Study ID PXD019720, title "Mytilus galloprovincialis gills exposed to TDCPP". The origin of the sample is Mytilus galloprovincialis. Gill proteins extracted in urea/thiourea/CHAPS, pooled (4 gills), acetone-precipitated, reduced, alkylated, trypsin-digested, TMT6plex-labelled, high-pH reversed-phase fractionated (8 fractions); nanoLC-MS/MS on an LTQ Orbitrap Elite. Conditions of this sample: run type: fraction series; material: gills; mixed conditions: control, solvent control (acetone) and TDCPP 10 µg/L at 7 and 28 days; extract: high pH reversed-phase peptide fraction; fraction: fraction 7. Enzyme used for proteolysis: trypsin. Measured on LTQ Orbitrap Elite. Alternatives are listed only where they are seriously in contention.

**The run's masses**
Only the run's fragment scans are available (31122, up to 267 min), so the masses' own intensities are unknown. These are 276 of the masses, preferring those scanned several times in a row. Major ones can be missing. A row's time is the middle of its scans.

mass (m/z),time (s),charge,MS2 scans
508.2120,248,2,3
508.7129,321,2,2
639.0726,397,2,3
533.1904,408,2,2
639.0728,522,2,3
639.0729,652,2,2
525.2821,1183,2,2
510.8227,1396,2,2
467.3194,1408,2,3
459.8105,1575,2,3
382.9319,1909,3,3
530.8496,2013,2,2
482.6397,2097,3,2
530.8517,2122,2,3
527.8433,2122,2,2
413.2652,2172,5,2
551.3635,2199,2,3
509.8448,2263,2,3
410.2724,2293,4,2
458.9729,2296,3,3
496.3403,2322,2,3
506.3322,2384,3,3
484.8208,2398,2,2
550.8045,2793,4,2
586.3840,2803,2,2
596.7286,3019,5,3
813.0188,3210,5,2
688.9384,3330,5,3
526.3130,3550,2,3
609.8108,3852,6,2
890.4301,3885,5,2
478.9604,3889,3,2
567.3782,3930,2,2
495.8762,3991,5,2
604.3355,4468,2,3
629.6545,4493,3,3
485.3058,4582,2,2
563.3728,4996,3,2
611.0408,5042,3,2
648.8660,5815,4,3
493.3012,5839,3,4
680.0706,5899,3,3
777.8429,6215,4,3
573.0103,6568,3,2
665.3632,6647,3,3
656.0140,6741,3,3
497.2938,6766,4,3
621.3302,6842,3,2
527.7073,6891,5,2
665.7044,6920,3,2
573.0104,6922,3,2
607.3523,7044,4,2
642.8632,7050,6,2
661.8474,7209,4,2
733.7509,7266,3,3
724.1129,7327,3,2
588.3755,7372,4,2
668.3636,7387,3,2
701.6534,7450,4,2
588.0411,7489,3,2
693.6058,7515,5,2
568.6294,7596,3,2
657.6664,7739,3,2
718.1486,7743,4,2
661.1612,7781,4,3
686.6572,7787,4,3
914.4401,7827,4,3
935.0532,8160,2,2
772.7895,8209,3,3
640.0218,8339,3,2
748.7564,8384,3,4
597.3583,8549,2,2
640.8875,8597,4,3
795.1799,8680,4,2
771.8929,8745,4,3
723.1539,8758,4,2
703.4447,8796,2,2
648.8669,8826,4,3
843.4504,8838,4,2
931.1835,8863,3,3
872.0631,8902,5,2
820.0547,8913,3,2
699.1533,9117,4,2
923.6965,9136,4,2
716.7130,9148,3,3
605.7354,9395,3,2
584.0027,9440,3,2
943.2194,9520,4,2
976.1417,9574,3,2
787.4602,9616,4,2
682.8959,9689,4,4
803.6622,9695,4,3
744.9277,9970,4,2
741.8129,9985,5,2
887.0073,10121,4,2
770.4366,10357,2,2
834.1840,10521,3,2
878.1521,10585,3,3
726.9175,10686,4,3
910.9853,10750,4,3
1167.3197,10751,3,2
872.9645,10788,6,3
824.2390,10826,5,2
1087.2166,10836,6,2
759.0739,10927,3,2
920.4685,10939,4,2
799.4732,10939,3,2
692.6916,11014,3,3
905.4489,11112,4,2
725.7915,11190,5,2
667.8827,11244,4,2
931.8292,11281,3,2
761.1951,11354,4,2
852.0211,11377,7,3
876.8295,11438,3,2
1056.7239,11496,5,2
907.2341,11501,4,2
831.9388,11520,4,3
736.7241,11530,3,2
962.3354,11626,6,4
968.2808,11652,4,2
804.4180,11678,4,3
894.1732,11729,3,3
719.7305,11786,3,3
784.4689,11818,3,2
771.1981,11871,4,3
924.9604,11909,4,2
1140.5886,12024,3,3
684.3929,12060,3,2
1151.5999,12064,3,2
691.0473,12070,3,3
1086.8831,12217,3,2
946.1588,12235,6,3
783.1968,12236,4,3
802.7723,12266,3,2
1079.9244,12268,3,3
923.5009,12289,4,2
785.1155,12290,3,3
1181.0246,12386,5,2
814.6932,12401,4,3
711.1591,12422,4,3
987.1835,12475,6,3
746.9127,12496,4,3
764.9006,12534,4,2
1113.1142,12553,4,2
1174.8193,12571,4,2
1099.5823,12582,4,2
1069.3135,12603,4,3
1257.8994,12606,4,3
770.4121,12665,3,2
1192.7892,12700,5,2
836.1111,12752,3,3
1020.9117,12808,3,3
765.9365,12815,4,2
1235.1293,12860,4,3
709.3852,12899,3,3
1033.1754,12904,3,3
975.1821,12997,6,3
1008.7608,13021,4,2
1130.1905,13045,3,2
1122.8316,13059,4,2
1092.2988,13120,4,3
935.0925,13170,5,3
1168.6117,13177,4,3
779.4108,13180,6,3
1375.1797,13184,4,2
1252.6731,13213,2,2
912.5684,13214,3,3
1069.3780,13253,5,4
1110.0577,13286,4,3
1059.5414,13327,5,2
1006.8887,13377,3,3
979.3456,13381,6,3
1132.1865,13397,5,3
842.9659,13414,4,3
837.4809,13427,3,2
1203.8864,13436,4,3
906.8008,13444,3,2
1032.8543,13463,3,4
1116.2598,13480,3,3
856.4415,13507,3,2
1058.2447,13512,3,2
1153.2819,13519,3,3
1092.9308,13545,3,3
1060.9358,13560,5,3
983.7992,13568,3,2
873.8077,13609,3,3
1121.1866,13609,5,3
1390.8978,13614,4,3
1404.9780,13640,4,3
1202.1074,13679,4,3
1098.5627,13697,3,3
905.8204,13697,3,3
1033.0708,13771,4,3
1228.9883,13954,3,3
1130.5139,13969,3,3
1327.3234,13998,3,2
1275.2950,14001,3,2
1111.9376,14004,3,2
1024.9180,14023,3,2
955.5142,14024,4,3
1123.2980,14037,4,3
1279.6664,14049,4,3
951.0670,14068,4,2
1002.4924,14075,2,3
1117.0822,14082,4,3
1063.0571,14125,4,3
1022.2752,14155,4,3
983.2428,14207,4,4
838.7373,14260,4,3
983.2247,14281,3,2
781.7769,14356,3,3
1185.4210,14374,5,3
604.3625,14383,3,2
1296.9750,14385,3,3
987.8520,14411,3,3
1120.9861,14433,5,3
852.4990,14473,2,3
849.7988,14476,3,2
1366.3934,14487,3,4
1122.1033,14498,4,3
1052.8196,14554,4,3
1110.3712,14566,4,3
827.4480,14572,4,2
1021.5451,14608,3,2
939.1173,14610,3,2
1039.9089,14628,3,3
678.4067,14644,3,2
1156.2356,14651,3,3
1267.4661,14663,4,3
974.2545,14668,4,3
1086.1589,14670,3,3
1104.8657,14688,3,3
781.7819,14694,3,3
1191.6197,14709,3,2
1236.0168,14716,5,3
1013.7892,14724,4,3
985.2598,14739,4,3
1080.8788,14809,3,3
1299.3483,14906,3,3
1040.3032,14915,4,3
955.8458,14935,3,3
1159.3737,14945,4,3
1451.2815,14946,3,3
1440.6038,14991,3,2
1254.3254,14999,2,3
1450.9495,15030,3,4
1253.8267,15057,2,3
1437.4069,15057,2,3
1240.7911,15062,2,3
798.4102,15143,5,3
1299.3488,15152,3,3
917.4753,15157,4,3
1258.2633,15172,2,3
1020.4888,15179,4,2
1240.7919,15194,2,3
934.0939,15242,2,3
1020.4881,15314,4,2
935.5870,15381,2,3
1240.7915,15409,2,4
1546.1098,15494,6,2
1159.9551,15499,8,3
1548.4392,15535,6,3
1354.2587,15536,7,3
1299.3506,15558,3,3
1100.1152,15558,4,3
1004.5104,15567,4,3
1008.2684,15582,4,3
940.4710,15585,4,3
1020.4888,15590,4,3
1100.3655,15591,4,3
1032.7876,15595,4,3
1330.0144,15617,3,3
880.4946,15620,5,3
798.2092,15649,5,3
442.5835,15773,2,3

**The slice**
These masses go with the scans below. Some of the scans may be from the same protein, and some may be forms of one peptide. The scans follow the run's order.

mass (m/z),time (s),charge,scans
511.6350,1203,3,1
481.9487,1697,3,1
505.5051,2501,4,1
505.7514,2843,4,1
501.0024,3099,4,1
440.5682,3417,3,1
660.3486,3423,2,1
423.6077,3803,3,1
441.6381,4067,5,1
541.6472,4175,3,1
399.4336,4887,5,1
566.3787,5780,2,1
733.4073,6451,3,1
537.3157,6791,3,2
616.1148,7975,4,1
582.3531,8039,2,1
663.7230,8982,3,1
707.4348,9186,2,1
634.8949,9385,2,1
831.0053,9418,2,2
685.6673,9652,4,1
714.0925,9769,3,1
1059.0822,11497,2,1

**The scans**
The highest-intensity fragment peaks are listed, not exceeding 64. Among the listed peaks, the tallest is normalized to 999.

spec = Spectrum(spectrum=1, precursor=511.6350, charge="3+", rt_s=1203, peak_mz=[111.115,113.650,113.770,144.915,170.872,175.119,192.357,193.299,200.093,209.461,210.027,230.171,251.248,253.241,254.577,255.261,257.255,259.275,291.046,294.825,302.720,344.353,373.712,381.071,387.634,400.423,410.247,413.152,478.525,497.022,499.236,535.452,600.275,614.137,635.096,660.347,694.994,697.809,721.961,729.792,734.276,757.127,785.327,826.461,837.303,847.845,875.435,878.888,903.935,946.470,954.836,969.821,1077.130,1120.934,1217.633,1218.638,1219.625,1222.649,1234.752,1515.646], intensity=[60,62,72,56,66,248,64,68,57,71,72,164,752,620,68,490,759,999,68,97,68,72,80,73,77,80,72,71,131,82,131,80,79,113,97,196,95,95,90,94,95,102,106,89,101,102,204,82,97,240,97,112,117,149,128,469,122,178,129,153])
Matched peaks: y1 +R (175.119); y6 (660.347); y8 +SQ (875.435); y9 +A (946.470); tag ion (230.171)
First choice: (+229.16)-K(+229.16)ASQAQNTAR [0.90]

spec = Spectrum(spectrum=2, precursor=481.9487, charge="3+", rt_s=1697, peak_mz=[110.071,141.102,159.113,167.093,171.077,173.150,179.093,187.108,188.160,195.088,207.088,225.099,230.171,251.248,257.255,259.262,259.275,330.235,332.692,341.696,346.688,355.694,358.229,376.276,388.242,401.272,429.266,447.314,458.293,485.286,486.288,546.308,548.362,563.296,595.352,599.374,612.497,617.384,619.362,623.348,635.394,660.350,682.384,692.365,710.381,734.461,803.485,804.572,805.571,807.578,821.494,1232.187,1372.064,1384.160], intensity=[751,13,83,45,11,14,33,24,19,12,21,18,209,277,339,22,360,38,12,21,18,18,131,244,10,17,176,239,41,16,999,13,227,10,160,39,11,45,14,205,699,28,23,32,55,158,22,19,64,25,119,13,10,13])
Matched peaks: y1 +K(+229.16) (376.276); y2 +A (447.314); y3 +T (548.362); y4 +S (635.394); y5 +V (734.461); y6 +S (821.494); b1 +(+229.16)-Q (358.229); b2 +A (429.266); b3 +G (486.288); b4 +H (623.348); b5 +S (710.381); b5^2+ (355.694); y4-H2O (617.384); y6-H2O (803.485); b5-H2O (692.365); b5-H2O^2+ (346.688); a1 (330.235); a2 (401.272); a3 (458.293); a4 (595.352); a5 (682.384); SV-CO internal (159.113); GH-CO internal (167.093); SV internal (187.108); GH internal (195.088); HS-H2O internal (207.088); HS internal (225.099); Imm-H (110.071); tag ion (230.171)
First choice: (+229.16)-QAGHSVSTAK(+229.16) [0.99]

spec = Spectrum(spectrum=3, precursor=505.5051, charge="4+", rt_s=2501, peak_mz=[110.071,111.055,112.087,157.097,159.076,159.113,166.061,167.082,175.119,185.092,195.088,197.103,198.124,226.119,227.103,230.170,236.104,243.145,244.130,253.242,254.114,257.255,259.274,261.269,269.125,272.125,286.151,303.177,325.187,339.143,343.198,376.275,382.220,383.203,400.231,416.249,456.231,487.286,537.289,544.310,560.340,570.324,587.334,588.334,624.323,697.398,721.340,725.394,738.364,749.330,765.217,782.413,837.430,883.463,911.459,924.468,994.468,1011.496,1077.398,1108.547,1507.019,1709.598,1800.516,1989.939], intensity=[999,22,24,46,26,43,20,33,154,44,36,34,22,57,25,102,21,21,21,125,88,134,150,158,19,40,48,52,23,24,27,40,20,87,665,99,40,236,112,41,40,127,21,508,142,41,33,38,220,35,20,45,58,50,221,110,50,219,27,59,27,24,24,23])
Matched peaks: y1 +R (175.119); y2 +Q (303.177); y3 +P (400.231); y4 +H (537.289); y5 +S (624.323); y6 +N (738.364); y7 +V (837.430); y8 +S (924.468); y9 +S (1011.496); y10 +P (1108.547); b1 +(+229.16)-W (416.249); b2 +A (487.286); b3 +T (588.334); b4 +H (725.394); b5 +G (782.413); b6 +E (911.459); b6^2+ (456.231); y2-NH3 (286.151); y3-H2O (382.220); y3-NH3 (383.203); y6-NH3 (721.340); y9-NH3 (994.468); b3-H2O (570.324); a3 (560.340); a4 (697.398); a6 (883.463); PS-CO internal (157.097); PS-H2O internal (167.082); PS internal (185.092); HG internal (195.088); PQ-CO internal (198.124); PQ internal (226.119); EP internal (227.103); PSS-H2O internal (254.114); PSS internal (272.125); NSH internal (339.143); Imm-H (110.071); Imm-R-NH3 (112.087); tag ion (230.170)
First choice: (+229.16)-WATHGEPSSVNSHPQR [0.99]

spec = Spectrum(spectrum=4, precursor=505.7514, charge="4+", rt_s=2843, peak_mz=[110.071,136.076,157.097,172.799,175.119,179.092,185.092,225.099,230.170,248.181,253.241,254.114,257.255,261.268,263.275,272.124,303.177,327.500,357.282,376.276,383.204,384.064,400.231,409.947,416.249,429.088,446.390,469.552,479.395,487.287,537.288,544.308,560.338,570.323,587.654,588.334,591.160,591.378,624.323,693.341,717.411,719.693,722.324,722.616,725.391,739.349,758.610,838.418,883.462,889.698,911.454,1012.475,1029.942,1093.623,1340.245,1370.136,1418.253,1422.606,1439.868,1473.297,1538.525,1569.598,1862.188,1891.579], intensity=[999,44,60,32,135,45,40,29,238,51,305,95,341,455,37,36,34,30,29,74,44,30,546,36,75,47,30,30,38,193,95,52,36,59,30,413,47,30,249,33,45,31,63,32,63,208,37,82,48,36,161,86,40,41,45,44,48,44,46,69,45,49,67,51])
Relative to scan 3, this peptide measures about 0.99 Da heavier. Recurring here: that scan's b3, b4, b6, y1, y2, y3, y4 and y5. Moved by the same mass: scan 3's y6 to 739.349, y7 to 838.418, y9 to 1012.475.
Matched peaks: y1 +R (175.119); y2 +Q (303.177); y3 +P (400.231); y4 +H (537.288); y5 +S (624.323); y6 +N(+0.98) (739.349); y7 +V (838.418); y9 +SS (1012.475); b1 +(+229.16)-W (416.249); b2 +A (487.287); b3 +T (588.334); b4 +H (725.391); b6 +GE (911.454); y3-NH3 (383.204); y6-NH3 (722.324); b3-H2O (570.323); a3 (560.338); a6 (883.462); PS-CO internal (157.097); PS internal (185.092); SH internal (225.099); PSS-H2O internal (254.114); PSS internal (272.124); Imm-H (110.071); tag ion (230.170)
First choice: (+229.16)-WATHGEPSSVN(+0.98)SHPQR [0.99]

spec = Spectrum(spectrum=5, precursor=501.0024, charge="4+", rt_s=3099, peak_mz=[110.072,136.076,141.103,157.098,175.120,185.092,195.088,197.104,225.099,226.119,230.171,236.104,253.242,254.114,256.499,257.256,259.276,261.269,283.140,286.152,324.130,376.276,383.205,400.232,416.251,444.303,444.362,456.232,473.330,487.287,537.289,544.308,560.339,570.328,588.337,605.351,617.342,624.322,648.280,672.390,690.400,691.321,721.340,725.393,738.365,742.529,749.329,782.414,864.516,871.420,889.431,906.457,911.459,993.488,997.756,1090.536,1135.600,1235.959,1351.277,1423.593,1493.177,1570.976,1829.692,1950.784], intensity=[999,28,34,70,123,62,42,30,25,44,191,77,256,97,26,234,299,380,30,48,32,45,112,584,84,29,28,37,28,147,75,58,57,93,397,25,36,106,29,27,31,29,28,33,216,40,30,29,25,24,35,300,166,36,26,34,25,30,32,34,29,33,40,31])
Relative to scan 3, the neutral mass is about 18.01 Da lighter. Recurring here: scan 3's b5, b6, b6^2+, y1, y3, y4, y5 and y6. Shifted by that mass: scan 3's y8 to 906.457, y9 to 993.488, y10 to 1090.536.
Matched peaks: y1 +R (175.120); y3 +PQ (400.232); y4 +H (537.289); y5 +S (624.322); y6 +N (738.365); y8 +S(-18.01)V (906.457); y9 +S (993.488); y10 +P (1090.536); b1 +(+229.16)-W (416.251); b2 +A (487.287); b3 +T (588.337); b4 +H (725.393); b5 +G (782.414); b6 +E (911.459); b6^2+ (456.232); y2-NH3 (286.152); y3-NH3 (383.205); y6-NH3 (721.340); y8-NH3 (889.431); b3-H2O (570.328); a3 (560.339); PS-CO internal (157.098); PS internal (185.092); HG internal (195.088); SH-CO internal (197.104); SH internal (225.099); PQ internal (226.119); PSS(-18.01)-H2O internal (236.104); PSS(-18.01) internal (254.114); S(-18.01)VN internal (283.140); HGE internal (324.130); Imm-H (110.072); tag ion (230.171)
First choice: (+229.16)-WATHGEPSS(-18.01)VNSHPQR [0.85]

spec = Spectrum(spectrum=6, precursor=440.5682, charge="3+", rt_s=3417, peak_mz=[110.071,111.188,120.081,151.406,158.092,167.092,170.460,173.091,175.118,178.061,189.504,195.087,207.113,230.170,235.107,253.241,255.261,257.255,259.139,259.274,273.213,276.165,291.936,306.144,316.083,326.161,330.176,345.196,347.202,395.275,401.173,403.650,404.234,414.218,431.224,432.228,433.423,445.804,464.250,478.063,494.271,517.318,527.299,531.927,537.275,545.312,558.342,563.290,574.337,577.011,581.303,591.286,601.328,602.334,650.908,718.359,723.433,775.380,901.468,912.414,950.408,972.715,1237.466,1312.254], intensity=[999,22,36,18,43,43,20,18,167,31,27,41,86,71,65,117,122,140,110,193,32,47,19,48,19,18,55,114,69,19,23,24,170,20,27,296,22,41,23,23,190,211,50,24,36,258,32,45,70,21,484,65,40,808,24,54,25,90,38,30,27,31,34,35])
Matched peaks: y1 +R (175.118); y2 +T (276.165); y3 +A (347.202); y4 +F (494.271); y5 +S (581.303); y6 +H (718.359); y7 +G (775.380); b1 +(+229.16)-D (345.196); b2 +S (432.228); b3 +L (545.312); b4 +G (602.334); y1-NH3 (158.092); y2-NH3 (259.139); y3-NH3 (330.176); y5-H2O (563.290); b2-H2O (414.218); b3-H2O (527.299); a2 (404.234); a3 (517.318); a4 (574.337); GH-CO internal (167.092); AT internal (173.091); GH internal (195.087); SF-CO internal (207.113); SF internal (235.107); SFA internal (306.144); Imm-H (110.071); Imm-F (120.081); tag ion (230.170)
First choice: (+229.16)-DSLGHSFATR [0.99]

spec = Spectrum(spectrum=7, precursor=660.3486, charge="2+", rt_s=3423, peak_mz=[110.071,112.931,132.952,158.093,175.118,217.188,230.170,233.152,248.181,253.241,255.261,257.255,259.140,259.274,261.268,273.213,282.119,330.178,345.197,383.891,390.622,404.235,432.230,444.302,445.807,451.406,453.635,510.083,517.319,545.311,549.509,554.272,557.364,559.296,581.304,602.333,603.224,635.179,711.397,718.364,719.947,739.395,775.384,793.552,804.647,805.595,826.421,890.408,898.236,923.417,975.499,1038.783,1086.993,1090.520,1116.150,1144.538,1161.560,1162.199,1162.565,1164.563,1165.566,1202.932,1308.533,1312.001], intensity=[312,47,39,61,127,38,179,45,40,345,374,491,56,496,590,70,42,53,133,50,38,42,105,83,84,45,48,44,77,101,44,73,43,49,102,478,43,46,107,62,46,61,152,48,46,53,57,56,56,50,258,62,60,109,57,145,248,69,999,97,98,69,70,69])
The same neutral mass as scan 6, in a different charge state and at about the same time. Recurring here: scan 6's b1, b2, b3, b4, y1, y5, y6 and y7.
Matched peaks: y1 +R (175.118); y5 (581.304); y6 +H (718.364); y7 +G (775.384); y9 +SL (975.499); b1 +(+229.16)-D (345.197); b2 +S (432.230); b3 +L (545.311); b4 +G (602.333); b5 +H (739.395); b6 +S (826.421); y1-NH3 (158.093); y2-NH3 (259.140); y3-NH3 (330.178); a2 (404.235); a3 (517.319); a5 (711.397); GHS internal (282.119); Imm-H (110.071); tag ion (230.170)
First choice: (+229.16)-DSLGHSFATR [0.99]

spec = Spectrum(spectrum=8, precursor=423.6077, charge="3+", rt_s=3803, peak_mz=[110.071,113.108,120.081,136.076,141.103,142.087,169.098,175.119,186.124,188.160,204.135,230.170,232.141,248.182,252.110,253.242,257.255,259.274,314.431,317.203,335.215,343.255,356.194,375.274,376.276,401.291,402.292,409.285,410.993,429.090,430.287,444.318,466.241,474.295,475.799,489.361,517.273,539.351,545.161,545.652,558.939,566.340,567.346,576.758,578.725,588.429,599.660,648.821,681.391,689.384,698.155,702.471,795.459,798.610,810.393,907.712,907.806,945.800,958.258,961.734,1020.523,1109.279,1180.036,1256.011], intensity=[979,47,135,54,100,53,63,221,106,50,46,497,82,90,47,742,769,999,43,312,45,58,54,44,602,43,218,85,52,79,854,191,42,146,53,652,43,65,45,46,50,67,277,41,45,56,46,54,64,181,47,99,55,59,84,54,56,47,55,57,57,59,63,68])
Matched peaks: y1 +K(+229.16) (376.276); y2 +I (489.361); y3 +V (588.429); y4 +N (702.471); b1 +(+229.16)-S (317.203); b2 +I (430.287); b3 +H (567.346); b4 +N (681.391); a2 (402.292); a3 (539.351); Imm-H (110.071); tag ion (230.170)
First choice: (+229.16)-SIHNVIK(+229.16) [0.90]

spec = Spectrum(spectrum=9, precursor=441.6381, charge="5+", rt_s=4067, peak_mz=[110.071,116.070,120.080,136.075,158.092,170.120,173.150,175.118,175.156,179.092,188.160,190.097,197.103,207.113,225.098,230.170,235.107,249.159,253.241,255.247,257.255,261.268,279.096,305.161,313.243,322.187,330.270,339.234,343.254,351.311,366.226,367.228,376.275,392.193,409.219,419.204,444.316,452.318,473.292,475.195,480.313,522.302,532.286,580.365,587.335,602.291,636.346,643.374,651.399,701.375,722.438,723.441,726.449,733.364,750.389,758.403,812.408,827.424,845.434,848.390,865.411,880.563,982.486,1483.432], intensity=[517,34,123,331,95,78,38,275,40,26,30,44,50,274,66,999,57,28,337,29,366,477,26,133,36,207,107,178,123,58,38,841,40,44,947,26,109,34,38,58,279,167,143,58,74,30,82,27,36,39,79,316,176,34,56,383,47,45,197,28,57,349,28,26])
Matched peaks: y1 +R (175.118); y2 +F (322.187); y3 +S (409.219); y4 +I (522.302); y5 +N (636.346); y6 +N (750.389); y7 +D (865.411); b1 +(+229.16)-H (367.228); b2 +I (480.313); b3 +Y (643.374); b4 +D (758.403); b5 +S (845.434); b6 +H (982.486); y1-NH3 (158.092); y2-NH3 (305.161); y3-NH3 (392.193); y6-NH3 (733.364); y7-NH3 (848.390); b5-H2O (827.424); a1 (339.234); a2 (452.318); SH-CO internal (197.103); SF-CO internal (207.113); SH internal (225.098); SF internal (235.107); YD internal (279.096); K(+229.16)D internal (473.292); K(+229.16)DN internal (587.335); K(+229.16)DNN internal (701.375); Imm-H (110.071); Imm-F (120.080); Imm-Y (136.075); tag ion (230.170)
First choice: (+229.16)-HIYDSHK(+229.16)DNNISFR [0.99]

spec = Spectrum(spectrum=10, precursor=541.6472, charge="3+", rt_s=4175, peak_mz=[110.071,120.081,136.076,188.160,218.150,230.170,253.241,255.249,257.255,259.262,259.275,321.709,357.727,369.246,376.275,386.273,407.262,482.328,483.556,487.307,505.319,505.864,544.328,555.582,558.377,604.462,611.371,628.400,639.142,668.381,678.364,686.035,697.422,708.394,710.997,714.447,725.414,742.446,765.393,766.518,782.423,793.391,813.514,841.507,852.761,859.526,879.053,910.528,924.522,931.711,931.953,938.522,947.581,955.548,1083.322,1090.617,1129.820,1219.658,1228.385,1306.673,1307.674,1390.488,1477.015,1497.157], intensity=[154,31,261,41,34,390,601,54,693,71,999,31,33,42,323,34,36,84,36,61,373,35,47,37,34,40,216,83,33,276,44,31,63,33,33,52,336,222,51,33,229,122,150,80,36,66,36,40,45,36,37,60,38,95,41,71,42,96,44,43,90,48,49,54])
Matched peaks: y1 +K(+229.16) (376.275); y2 +E (505.319); y3 +Y (668.381); y4 +N (782.423); b1 +(+229.16)-R (386.273); b3 +LE (628.400); b4 +N (742.446); b5 +V (841.507); b6 +N (955.548); y2-H2O (487.307); y4-NH3 (765.393); y8-H2O (1219.658); b2-NH3 (482.328); b3-NH3 (611.371); b4-NH3 (725.414); b6-NH3 (938.522); a4 (714.447); a5 (813.514); Imm-Y (136.076); tag ion (230.170)
First choice: (+229.16)-RLENVNYEK(+229.16) [0.99]

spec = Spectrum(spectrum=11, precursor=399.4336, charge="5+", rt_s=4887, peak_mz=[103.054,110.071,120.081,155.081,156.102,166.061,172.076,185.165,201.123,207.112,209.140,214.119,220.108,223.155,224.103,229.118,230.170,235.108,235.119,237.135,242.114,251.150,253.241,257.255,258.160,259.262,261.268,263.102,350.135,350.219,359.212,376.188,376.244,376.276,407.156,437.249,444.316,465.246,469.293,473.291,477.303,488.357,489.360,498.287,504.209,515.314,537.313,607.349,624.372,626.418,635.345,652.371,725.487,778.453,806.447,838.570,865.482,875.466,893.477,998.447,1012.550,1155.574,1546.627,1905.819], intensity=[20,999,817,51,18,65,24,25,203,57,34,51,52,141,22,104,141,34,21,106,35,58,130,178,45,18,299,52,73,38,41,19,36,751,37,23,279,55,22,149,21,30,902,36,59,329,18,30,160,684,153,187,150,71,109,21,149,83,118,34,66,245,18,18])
Matched peaks: y1 +K(+229.16) (376.276); y2 +I (489.360); y3 +H (626.418); y4 +V (725.487); y5 +I (838.570); y6^2+ +D (477.303); b1 +(+229.16)-E (359.212); b2 +R (515.314); b2^2+ (258.160); b3 +H (652.371); b5 +PG (806.447); b6 +S (893.477); b8 +FD (1155.574); b2-NH3 (498.287); b3-NH3 (635.345); b6-H2O (875.466); a3 (624.372); a5 (778.453); a6 (865.482); PG internal (155.081); DI-CO internal (201.123); SF-CO internal (207.112); VH-CO internal (209.140); HI-CO internal (223.155); PGS-H2O internal (224.103); DI internal (229.118); SF internal (235.108); HP internal (235.119); VH internal (237.135); PGS internal (242.114); HI internal (251.150); FD internal (263.102); SFD internal (350.135); IVH internal (350.219); FDI internal (376.188); GSFD internal (407.156); DIVH internal (465.246); PGSFD internal (504.209); Imm-H (110.071); Imm-F (120.081); tag ion (230.170)
First choice: (+229.16)-ERHPGSFDIVHIK(+229.16) [0.99]

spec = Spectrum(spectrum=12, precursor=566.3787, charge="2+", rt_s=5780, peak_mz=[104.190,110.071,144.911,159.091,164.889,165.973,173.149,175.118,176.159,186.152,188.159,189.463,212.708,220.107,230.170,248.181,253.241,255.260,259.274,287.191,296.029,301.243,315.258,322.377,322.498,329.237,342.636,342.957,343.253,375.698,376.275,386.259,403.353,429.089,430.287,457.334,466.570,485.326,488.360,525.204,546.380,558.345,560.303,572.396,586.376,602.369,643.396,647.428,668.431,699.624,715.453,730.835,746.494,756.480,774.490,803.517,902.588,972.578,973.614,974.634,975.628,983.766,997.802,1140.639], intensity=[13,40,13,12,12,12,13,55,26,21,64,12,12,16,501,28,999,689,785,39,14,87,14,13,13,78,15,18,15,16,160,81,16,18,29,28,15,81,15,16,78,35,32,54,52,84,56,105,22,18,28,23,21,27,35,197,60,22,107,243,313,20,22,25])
Matched peaks: y1 +K(+229.16) (376.275); y3 +GL (546.380); y4 +T (647.428); y5 +V (746.494); y6 +G (803.517); b1 +(+229.16)-V (329.237); b2 +G (386.259); b3 +V (485.326); b4 +T (586.376); b5 +G (643.396); b6 +L (756.480); a1 (301.243); a3 (457.334); tag ion (230.170)
First choice: (+229.16)-VGVTGLK(+229.16) [0.99]

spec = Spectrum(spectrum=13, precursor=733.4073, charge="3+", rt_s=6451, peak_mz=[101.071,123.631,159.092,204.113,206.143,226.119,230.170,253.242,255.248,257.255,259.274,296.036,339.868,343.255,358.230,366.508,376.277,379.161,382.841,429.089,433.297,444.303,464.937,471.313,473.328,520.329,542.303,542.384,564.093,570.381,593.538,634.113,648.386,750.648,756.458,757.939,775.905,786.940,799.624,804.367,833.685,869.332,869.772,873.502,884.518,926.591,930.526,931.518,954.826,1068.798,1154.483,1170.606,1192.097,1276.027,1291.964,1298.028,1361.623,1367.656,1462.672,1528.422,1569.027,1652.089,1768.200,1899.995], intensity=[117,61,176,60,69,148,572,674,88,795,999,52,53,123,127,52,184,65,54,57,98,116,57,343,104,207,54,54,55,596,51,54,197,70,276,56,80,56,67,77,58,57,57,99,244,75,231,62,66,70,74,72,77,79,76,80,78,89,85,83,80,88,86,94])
Matched peaks: y1 +K(+229.16) (376.277); y2 +G (433.297); y3 +S (520.329); y4 +Q (648.386); y6 +PQ (873.502); y7 +G (930.526); b2 +(+229.16)-GA (358.230); b3 +L (471.313); b4 +V (570.381); b5 +W (756.458); b6 +Q (884.518); a4 (542.384); Imm-Q (101.071); Imm-W (159.092); tag ion (230.170)
First choice: (+229.16)-GALVWQQQQGPQQSGK(+229.16) [0.99]

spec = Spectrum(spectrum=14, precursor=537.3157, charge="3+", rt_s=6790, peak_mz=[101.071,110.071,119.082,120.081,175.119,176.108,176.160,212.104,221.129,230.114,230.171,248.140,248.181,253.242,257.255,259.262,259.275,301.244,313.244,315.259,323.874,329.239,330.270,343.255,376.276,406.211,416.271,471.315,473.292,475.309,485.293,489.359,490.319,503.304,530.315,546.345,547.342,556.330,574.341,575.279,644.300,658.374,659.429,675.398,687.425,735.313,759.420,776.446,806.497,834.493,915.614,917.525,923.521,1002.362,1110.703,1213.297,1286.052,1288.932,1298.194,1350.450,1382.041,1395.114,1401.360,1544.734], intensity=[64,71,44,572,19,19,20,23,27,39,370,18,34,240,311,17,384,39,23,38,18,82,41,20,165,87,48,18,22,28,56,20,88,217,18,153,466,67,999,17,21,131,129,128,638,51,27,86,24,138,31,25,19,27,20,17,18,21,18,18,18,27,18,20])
Matched peaks: y1 +K(+229.16) (376.276); y2 +N (490.319); y3 +G (547.342); y4 +Q (675.398); y5 +T (776.446); y6 +F (923.521); b1 +(+229.16)-V (329.239); b2 +S (416.271); b3 +S (503.304); b4 +A (574.341); b5 +I (687.425); b6 +F (834.493); y2-NH3 (473.292); y3-NH3 (530.315); y4-NH3 (658.374); y5-NH3 (759.420); b3-H2O (485.293); b4-H2O (556.330); b7-H2O (917.525); a1 (301.244); a3 (475.309); a4 (546.345); a5 (659.429); a6 (806.497); TQ-H2O internal (212.104); TQ internal (230.114); Imm-Q (101.071); Imm-F (120.081); tag ion (230.171)
First choice: (+229.16)-VSSAIFTQGNK(+229.16) [0.99]

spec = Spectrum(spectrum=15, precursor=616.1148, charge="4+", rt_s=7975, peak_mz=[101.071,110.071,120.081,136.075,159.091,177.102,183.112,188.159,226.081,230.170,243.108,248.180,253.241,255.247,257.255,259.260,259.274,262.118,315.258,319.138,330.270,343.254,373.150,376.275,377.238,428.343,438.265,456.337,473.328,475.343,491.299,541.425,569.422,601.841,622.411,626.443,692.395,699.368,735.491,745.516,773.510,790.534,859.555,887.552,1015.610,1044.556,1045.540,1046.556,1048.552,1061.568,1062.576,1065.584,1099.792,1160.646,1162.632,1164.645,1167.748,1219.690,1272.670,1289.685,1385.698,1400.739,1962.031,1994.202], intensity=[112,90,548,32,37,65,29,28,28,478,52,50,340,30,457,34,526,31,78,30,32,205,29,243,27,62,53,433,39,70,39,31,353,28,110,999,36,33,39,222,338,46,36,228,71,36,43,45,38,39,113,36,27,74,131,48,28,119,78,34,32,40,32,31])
Matched peaks: y1 +K(+229.16) (376.275); y2 +D (491.299); b1 +(+229.16)-I (343.254); b2 +L (456.337); b3 +L (569.422); b4 +G (626.443); b5 +F (773.510); b6 +N (887.552); b7 +Q (1015.610); y6-NH3^2+ (601.841); a1 (315.258); a2 (428.343); a3 (541.425); a5 (745.516); a6 (859.555); NQ internal (243.108); FN internal (262.118); GFN internal (319.138); Imm-Q (101.071); Imm-F (120.081); tag ion (230.170)
First choice: (+229.16)-ILLGFNQQVQENK(+229.16)DK(+229.16) [0.99]

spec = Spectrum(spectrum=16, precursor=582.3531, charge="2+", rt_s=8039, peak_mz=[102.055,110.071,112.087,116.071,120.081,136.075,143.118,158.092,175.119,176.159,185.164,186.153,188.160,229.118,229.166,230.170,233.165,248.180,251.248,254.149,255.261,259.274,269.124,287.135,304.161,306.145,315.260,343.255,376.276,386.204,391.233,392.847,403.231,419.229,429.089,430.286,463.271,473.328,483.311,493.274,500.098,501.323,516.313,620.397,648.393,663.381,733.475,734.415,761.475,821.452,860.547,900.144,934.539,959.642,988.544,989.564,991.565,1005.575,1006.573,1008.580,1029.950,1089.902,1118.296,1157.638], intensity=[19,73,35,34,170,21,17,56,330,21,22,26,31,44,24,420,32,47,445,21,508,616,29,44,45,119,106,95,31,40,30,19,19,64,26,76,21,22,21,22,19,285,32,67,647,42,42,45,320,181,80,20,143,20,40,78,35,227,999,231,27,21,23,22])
Matched peaks: y1 +R (175.119); y2 +E (304.161); y3 +V (403.231); y4 +I (516.313); y5 +F (663.381); y6 +A (734.415); y7 +S (821.452); b1 +(+229.16)-L (343.255); b2 +S (430.286); b3 +A (501.323); b4 +F (648.393); b5 +I (761.475); b6 +V (860.547); y1-NH3 (158.092); y2-NH3 (287.135); y3-NH3 (386.204); b3-H2O (483.311); a1 (315.260); a3 (473.328); a4 (620.397); SAF internal (306.145); SAFI internal (419.229); Imm-E (102.055); Imm-R-NH3 (112.087); Imm-F (120.081); tag ion (230.170)
First choice: (+229.16)-LSAFIVER [0.99]

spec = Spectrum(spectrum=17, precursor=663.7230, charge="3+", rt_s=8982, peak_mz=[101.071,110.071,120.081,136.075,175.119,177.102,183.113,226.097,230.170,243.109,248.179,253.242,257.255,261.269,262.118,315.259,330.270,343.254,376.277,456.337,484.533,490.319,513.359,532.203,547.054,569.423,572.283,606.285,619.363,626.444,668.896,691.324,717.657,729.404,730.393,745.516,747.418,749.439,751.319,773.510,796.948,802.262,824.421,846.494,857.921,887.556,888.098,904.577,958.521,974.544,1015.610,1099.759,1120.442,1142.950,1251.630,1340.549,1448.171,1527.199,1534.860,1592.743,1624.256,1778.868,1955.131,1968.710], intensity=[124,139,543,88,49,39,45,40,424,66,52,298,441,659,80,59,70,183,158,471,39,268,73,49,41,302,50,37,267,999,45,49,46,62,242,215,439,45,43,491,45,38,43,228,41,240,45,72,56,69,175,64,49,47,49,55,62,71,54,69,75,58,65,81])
Against scan 15, this peptide measures about 472.28 Da lighter. Shared peaks include that scan's b1, b2, b3, b4, b5, b6, b7 and y1.
Matched peaks: y1 +K(+229.16) (376.277); y2 +N (490.319); y3 +E (619.363); y4 +Q (747.418); y5 +V (846.494); y6 +Q (974.544); b1 +(+229.16)-I (343.254); b2 +L (456.337); b3 +L (569.423); b4 +G (626.444); b5 +F (773.510); b6 +N (887.556); b7 +Q (1015.610); y4-H2O (729.404); y4-NH3 (730.393); a1 (315.259); a5 (745.516); NQ internal (243.109); FN internal (262.118); Imm-Q (101.071); Imm-F (120.081); tag ion (230.170)
First choice: (+229.16)-ILLGFNQQVQENK(+229.16) [0.99]

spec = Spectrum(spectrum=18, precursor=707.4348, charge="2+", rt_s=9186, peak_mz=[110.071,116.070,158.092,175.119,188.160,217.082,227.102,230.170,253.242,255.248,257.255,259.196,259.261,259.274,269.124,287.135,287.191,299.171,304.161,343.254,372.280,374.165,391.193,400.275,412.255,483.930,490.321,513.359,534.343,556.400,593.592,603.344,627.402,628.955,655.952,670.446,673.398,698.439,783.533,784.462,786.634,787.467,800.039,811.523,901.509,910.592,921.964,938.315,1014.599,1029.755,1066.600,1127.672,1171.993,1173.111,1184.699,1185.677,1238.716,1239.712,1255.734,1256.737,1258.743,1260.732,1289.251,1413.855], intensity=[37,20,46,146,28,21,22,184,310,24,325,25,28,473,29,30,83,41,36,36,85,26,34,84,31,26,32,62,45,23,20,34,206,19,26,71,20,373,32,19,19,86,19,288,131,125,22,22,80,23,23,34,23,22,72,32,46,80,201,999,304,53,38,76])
Matched peaks: y1 +R (175.119); y2 +E (304.161); y3 +S (391.193); y5 +VI (603.344); y7 +AI (787.467); y8 +N (901.509); y9 +L (1014.599); y10 +L (1127.672); b1 +(+229.16)-G (287.191); b2 +L (400.275); b3 +L (513.359); b4 +N (627.402); b5 +A (698.439); b6 +I (811.523); b7 +V (910.592); y1-NH3 (158.092); y2-NH3 (287.135); y3-NH3 (374.165); a1 (259.196); a2 (372.280); a5 (670.446); a6 (783.533); precursor (1413.855); LNA internal (299.171); LLNA internal (412.255); tag ion (230.170)
First choice: (+229.16)-GLLNAIVISER [0.99]

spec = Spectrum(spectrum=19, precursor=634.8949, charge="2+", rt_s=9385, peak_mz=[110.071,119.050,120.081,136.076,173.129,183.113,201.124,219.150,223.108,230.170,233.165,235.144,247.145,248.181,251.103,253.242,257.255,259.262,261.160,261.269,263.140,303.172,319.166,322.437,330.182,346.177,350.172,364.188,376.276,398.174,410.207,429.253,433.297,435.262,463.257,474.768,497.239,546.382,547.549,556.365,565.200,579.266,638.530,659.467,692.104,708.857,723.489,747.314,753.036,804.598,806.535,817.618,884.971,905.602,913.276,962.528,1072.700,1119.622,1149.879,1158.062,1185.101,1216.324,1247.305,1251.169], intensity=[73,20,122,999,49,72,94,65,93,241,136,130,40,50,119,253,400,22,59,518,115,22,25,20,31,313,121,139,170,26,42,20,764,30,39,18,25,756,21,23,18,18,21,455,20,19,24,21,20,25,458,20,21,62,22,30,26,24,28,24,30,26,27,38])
Matched peaks: y1 +K(+229.16) (376.276); y2 +G (433.297); y3 +I (546.382); y4 +I (659.467); y5 +F (806.535); y6 +V (905.602); b2 +LS (201.124); b3 +Y (364.188); b4 +V (463.257); b2-H2O (183.113); b3-H2O (346.177); a2 (173.129); a4 (435.262); VF-CO internal (219.150); SY-CO internal (223.108); FI-CO internal (233.165); YV-CO internal (235.144); VF internal (247.145); SY internal (251.103); FI internal (261.160); YV internal (263.140); SYV internal (350.172); YVF internal (410.207); SYVF internal (497.239); Imm-F (120.081); Imm-Y (136.076); tag ion (230.170)
First choice: LSYVFIIGK(+229.16) [0.99]

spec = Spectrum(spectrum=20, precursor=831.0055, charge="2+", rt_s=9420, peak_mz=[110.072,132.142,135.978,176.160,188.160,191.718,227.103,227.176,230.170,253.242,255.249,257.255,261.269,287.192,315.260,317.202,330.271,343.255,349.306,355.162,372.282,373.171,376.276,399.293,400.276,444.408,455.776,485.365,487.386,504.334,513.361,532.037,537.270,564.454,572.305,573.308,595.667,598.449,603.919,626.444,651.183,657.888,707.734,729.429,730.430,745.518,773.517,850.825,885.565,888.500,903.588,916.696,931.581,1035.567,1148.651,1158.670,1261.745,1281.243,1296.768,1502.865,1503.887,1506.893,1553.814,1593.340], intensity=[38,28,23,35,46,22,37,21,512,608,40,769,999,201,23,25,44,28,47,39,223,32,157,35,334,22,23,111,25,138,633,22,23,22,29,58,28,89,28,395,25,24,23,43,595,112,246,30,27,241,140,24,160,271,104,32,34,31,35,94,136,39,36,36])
Matched peaks: y1 +K(+229.16) (376.276); y2 +Q (504.334); y4 +PE (730.430); y6 +GT (888.500); y7 +F (1035.567); y8 +L (1148.651); y9 +L (1261.745); b1 +(+229.16)-G (287.192); b2 +I (400.276); b3 +L (513.361); b4 +L (626.444); b5 +F (773.517); b7 +GT (931.581); a2 (372.282); a3 (485.365); a4 (598.449); a5 (745.518); a7 (903.588); PE internal (227.103); IL internal (227.176); PEQ internal (355.162); tag ion (230.170)
First choice: (+229.16)-GILLFGTPEQK(+229.16) [0.99]

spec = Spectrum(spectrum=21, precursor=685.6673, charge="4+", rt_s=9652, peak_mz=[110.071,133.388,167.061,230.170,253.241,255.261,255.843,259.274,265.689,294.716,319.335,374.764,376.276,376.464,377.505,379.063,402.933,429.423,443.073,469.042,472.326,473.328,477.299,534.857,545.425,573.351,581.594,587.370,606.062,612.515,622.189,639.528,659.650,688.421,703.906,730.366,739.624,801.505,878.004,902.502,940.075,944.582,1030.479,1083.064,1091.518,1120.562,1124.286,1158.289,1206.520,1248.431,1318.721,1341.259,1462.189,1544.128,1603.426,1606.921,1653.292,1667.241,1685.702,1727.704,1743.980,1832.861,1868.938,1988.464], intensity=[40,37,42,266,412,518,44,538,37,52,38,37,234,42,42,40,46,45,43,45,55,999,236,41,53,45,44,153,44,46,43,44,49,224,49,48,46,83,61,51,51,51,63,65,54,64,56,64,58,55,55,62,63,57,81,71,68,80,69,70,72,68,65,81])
Matched peaks: y1 +K(+229.16) (376.276); y2 +P (473.328); y3 +N (587.370); y4 +T (688.421); y5 +L (801.505); b4 (944.582); tag ion (230.170)
First choice: (+229.16)-ELK(+229.16)DK(+229.16)EFLTFLTNPK(+229.16) [0.90]

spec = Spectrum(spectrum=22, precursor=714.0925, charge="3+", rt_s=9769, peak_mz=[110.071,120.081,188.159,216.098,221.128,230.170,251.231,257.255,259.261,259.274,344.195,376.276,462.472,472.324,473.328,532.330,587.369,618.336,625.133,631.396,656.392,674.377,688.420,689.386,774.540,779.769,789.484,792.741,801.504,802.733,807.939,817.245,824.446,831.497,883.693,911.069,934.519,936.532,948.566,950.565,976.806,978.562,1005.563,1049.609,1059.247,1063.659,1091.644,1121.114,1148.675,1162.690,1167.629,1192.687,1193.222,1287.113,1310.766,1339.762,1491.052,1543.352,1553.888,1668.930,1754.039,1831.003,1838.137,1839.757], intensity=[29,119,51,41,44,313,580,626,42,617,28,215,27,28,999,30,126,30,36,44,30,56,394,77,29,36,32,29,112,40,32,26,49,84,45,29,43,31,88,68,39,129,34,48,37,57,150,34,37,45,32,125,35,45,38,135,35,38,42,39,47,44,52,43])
Relative to scan 21, this peptide measures about 599.38 Da lighter. The peaks in common include scan 21's y1, y2, y3, y4 and y5.
Matched peaks: y1 +K(+229.16) (376.276); y2 +P (473.328); y3 +N (587.369); y4 +T (688.420); y5 +L (801.504); y6 +F (948.566); y7 +T (1049.609); y8 +L (1162.690); b3 +(+229.16)-DK(+229.16)E (831.497); b4 +F (978.562); b5 +L (1091.644); b6 +T (1192.687); b7 +F (1339.762); b9 +LT (1553.888); a4 (950.565); TN internal (216.098); Imm-F (120.081); tag ion (230.170)
First choice: (+229.16)-DK(+229.16)EFLTFLTNPK(+229.16) [0.99]

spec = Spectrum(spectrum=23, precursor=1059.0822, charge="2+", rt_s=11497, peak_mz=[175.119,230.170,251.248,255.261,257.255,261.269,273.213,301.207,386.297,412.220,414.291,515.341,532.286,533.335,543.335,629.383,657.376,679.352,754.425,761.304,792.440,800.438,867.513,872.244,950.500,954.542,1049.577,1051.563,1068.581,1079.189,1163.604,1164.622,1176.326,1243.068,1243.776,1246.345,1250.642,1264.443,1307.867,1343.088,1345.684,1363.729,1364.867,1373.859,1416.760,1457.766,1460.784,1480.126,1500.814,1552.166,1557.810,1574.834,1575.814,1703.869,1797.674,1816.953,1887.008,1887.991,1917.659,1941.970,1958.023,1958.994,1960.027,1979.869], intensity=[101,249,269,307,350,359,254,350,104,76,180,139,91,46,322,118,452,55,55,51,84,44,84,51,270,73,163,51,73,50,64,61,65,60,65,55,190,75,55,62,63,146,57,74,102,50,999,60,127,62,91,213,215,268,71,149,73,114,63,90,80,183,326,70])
Matched peaks: y1 +R (175.119); y6 (532.286); y7 +F (679.352); y8 +L (792.440); y10 +GT (950.500); y11 +V (1049.577); y12 +N (1163.604); y13 +S (1250.642); y14 +L (1363.729); y15 +P (1460.784); y16 +N (1574.834); y17 +E (1703.869); y18 +L (1816.953); b1 +(+229.16)-A (301.207); b2 +L (414.291); b3 +E (543.335); b4 +N (657.376); b5 +P (754.425); b6 +L (867.513); b7 +S (954.542); b8 +N (1068.581); y16-NH3 (1557.810); b8-NH3 (1051.563); a1 (273.213); a2 (386.297); a3 (515.341); a4 (629.383); NPLS internal (412.220); tag ion (230.170)
First choice: (+229.16)-ALENPLSNVGTLFGAAGTR [0.99]

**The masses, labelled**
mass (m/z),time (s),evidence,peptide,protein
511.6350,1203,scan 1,(+229.16)-K(+229.16)ASQAQNTAR,"Laminin, gamma 1 (A0A8B6GPC6)"
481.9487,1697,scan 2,(+229.16)-QAGHSVSTAK(+229.16),Uncharacterized protein (A0A8B6GEI5)
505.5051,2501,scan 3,(+229.16)-WATHGEPSSVNSHPQR,glutamine--fructose-6-phosphate transaminase (isomerizing) (A0A8B6ETS8)
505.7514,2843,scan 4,(+229.16)-WATHGEPSSVN(+0.98)SHPQR,glutamine--fructose-6-phosphate transaminase (isomerizing) (A0A8B6ETS8)
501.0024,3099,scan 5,(+229.16)-WATHGEPSS(-18.01)VNSHPQR,glutamine--fructose-6-phosphate transaminase (isomerizing) (A0A8B6ETS8)
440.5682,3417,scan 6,(+229.16)-DSLGHSFATR,40S ribosomal protein S4 (A0A8B6FLH7)
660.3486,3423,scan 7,(+229.16)-DSLGHSFATR,40S ribosomal protein S4 (A0A8B6FLH7)
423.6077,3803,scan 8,(+229.16)-SIHNVIK(+229.16),Uncharacterized protein (A0A8B6GEI5)
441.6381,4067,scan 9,(+229.16)-HIYDSHK(+229.16)DNNISFR,glutamine--fructose-6-phosphate transaminase (isomerizing) (A0A8B6ETS8)
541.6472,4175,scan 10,(+229.16)-RLENVNYEK(+229.16),glutamine--fructose-6-phosphate transaminase (isomerizing) (A0A8B6ETS8)
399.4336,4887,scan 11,(+229.16)-ERHPGSFDIVHIK(+229.16),40S ribosomal protein S4 (A0A8B6FLH7)
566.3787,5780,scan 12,(+229.16)-VGVTGLK(+229.16),"Laminin, gamma 1 (A0A8B6GPC6)"
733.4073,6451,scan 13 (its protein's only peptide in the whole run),(+229.16)-GALVWQQQQGPQQSGK(+229.16),EF-hand domain-containing protein (A0A8B6FAA7) (rests on one peptide)
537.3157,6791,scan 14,(+229.16)-VSSAIFTQGNK(+229.16),"Laminin, gamma 1 (A0A8B6GPC6)"
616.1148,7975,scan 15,(+229.16)-ILLGFNQQVQENK(+229.16)DK(+229.16),"Laminin, gamma 1 (A0A8B6GPC6)"
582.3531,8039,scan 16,(+229.16)-LSAFIVER,"Very long-chain specific acyl-CoA dehydrogenase, mitochondrial (A0A8B6BWA9)"
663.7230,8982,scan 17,(+229.16)-ILLGFNQQVQENK(+229.16),"Laminin, gamma 1 (A0A8B6GPC6)"
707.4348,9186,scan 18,(+229.16)-GLLNAIVISER,Ornithine aminotransferase (A0A8B6GMH2)
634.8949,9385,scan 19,LSYVFIIGK(+229.16),40S ribosomal protein S4 (A0A8B6FLH7)
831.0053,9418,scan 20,(+229.16)-GILLFGTPEQK(+229.16),"Very long-chain specific acyl-CoA dehydrogenase, mitochondrial (A0A8B6BWA9)"
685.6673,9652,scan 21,(+229.16)-ELK(+229.16)DK(+229.16)EFLTFLTNPK(+229.16),Uncharacterized protein (A0A8B6GEI5)
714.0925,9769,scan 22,(+229.16)-DK(+229.16)EFLTFLTNPK(+229.16),Uncharacterized protein (A0A8B6GEI5)
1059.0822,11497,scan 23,(+229.16)-ALENPLSNVGTLFGAAGTR,"Very long-chain specific acyl-CoA dehydrogenase, mitochondrial (A0A8B6BWA9)"

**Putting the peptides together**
- Scans 1, 12, 14, 15 and 17: 5 peptides of Laminin, gamma 1 (MGAL_10B079776, A0A8B6GPC6). These scans cover residues 626-636, 981-987, 1400-1414 and 1526-1535 of its 1643 residues.
- Scans 2, 8, 21 and 22: 4 peptides of Uncharacterized protein (MGAL_10B026612, A0A8B6GEI5). These scans cover residues 247-263 and 266-280 of its 449 residues.
- Scans 3, 4, 5, 9 and 10: 3 peptides of glutamine--fructose-6-phosphate transaminase (isomerizing) (MGAL_10B057027, A0A8B6ETS8). These scans cover residues 80-88, 101-116 and 163-176 of its 207 residues.
- Scans 6, 7, 11 and 19: 3 peptides of 40S ribosomal protein S4 (MGAL_10B081526, A0A8B6FLH7). These scans cover residues 216-247 of its 276 residues.
- Scans 16, 20 and 23: 3 peptides of Very long-chain specific acyl-CoA dehydrogenase, mitochondrial (MGAL_10B037094, A0A8B6BWA9). These scans cover residues 24-34, 115-122 and 326-344 of its 490 residues.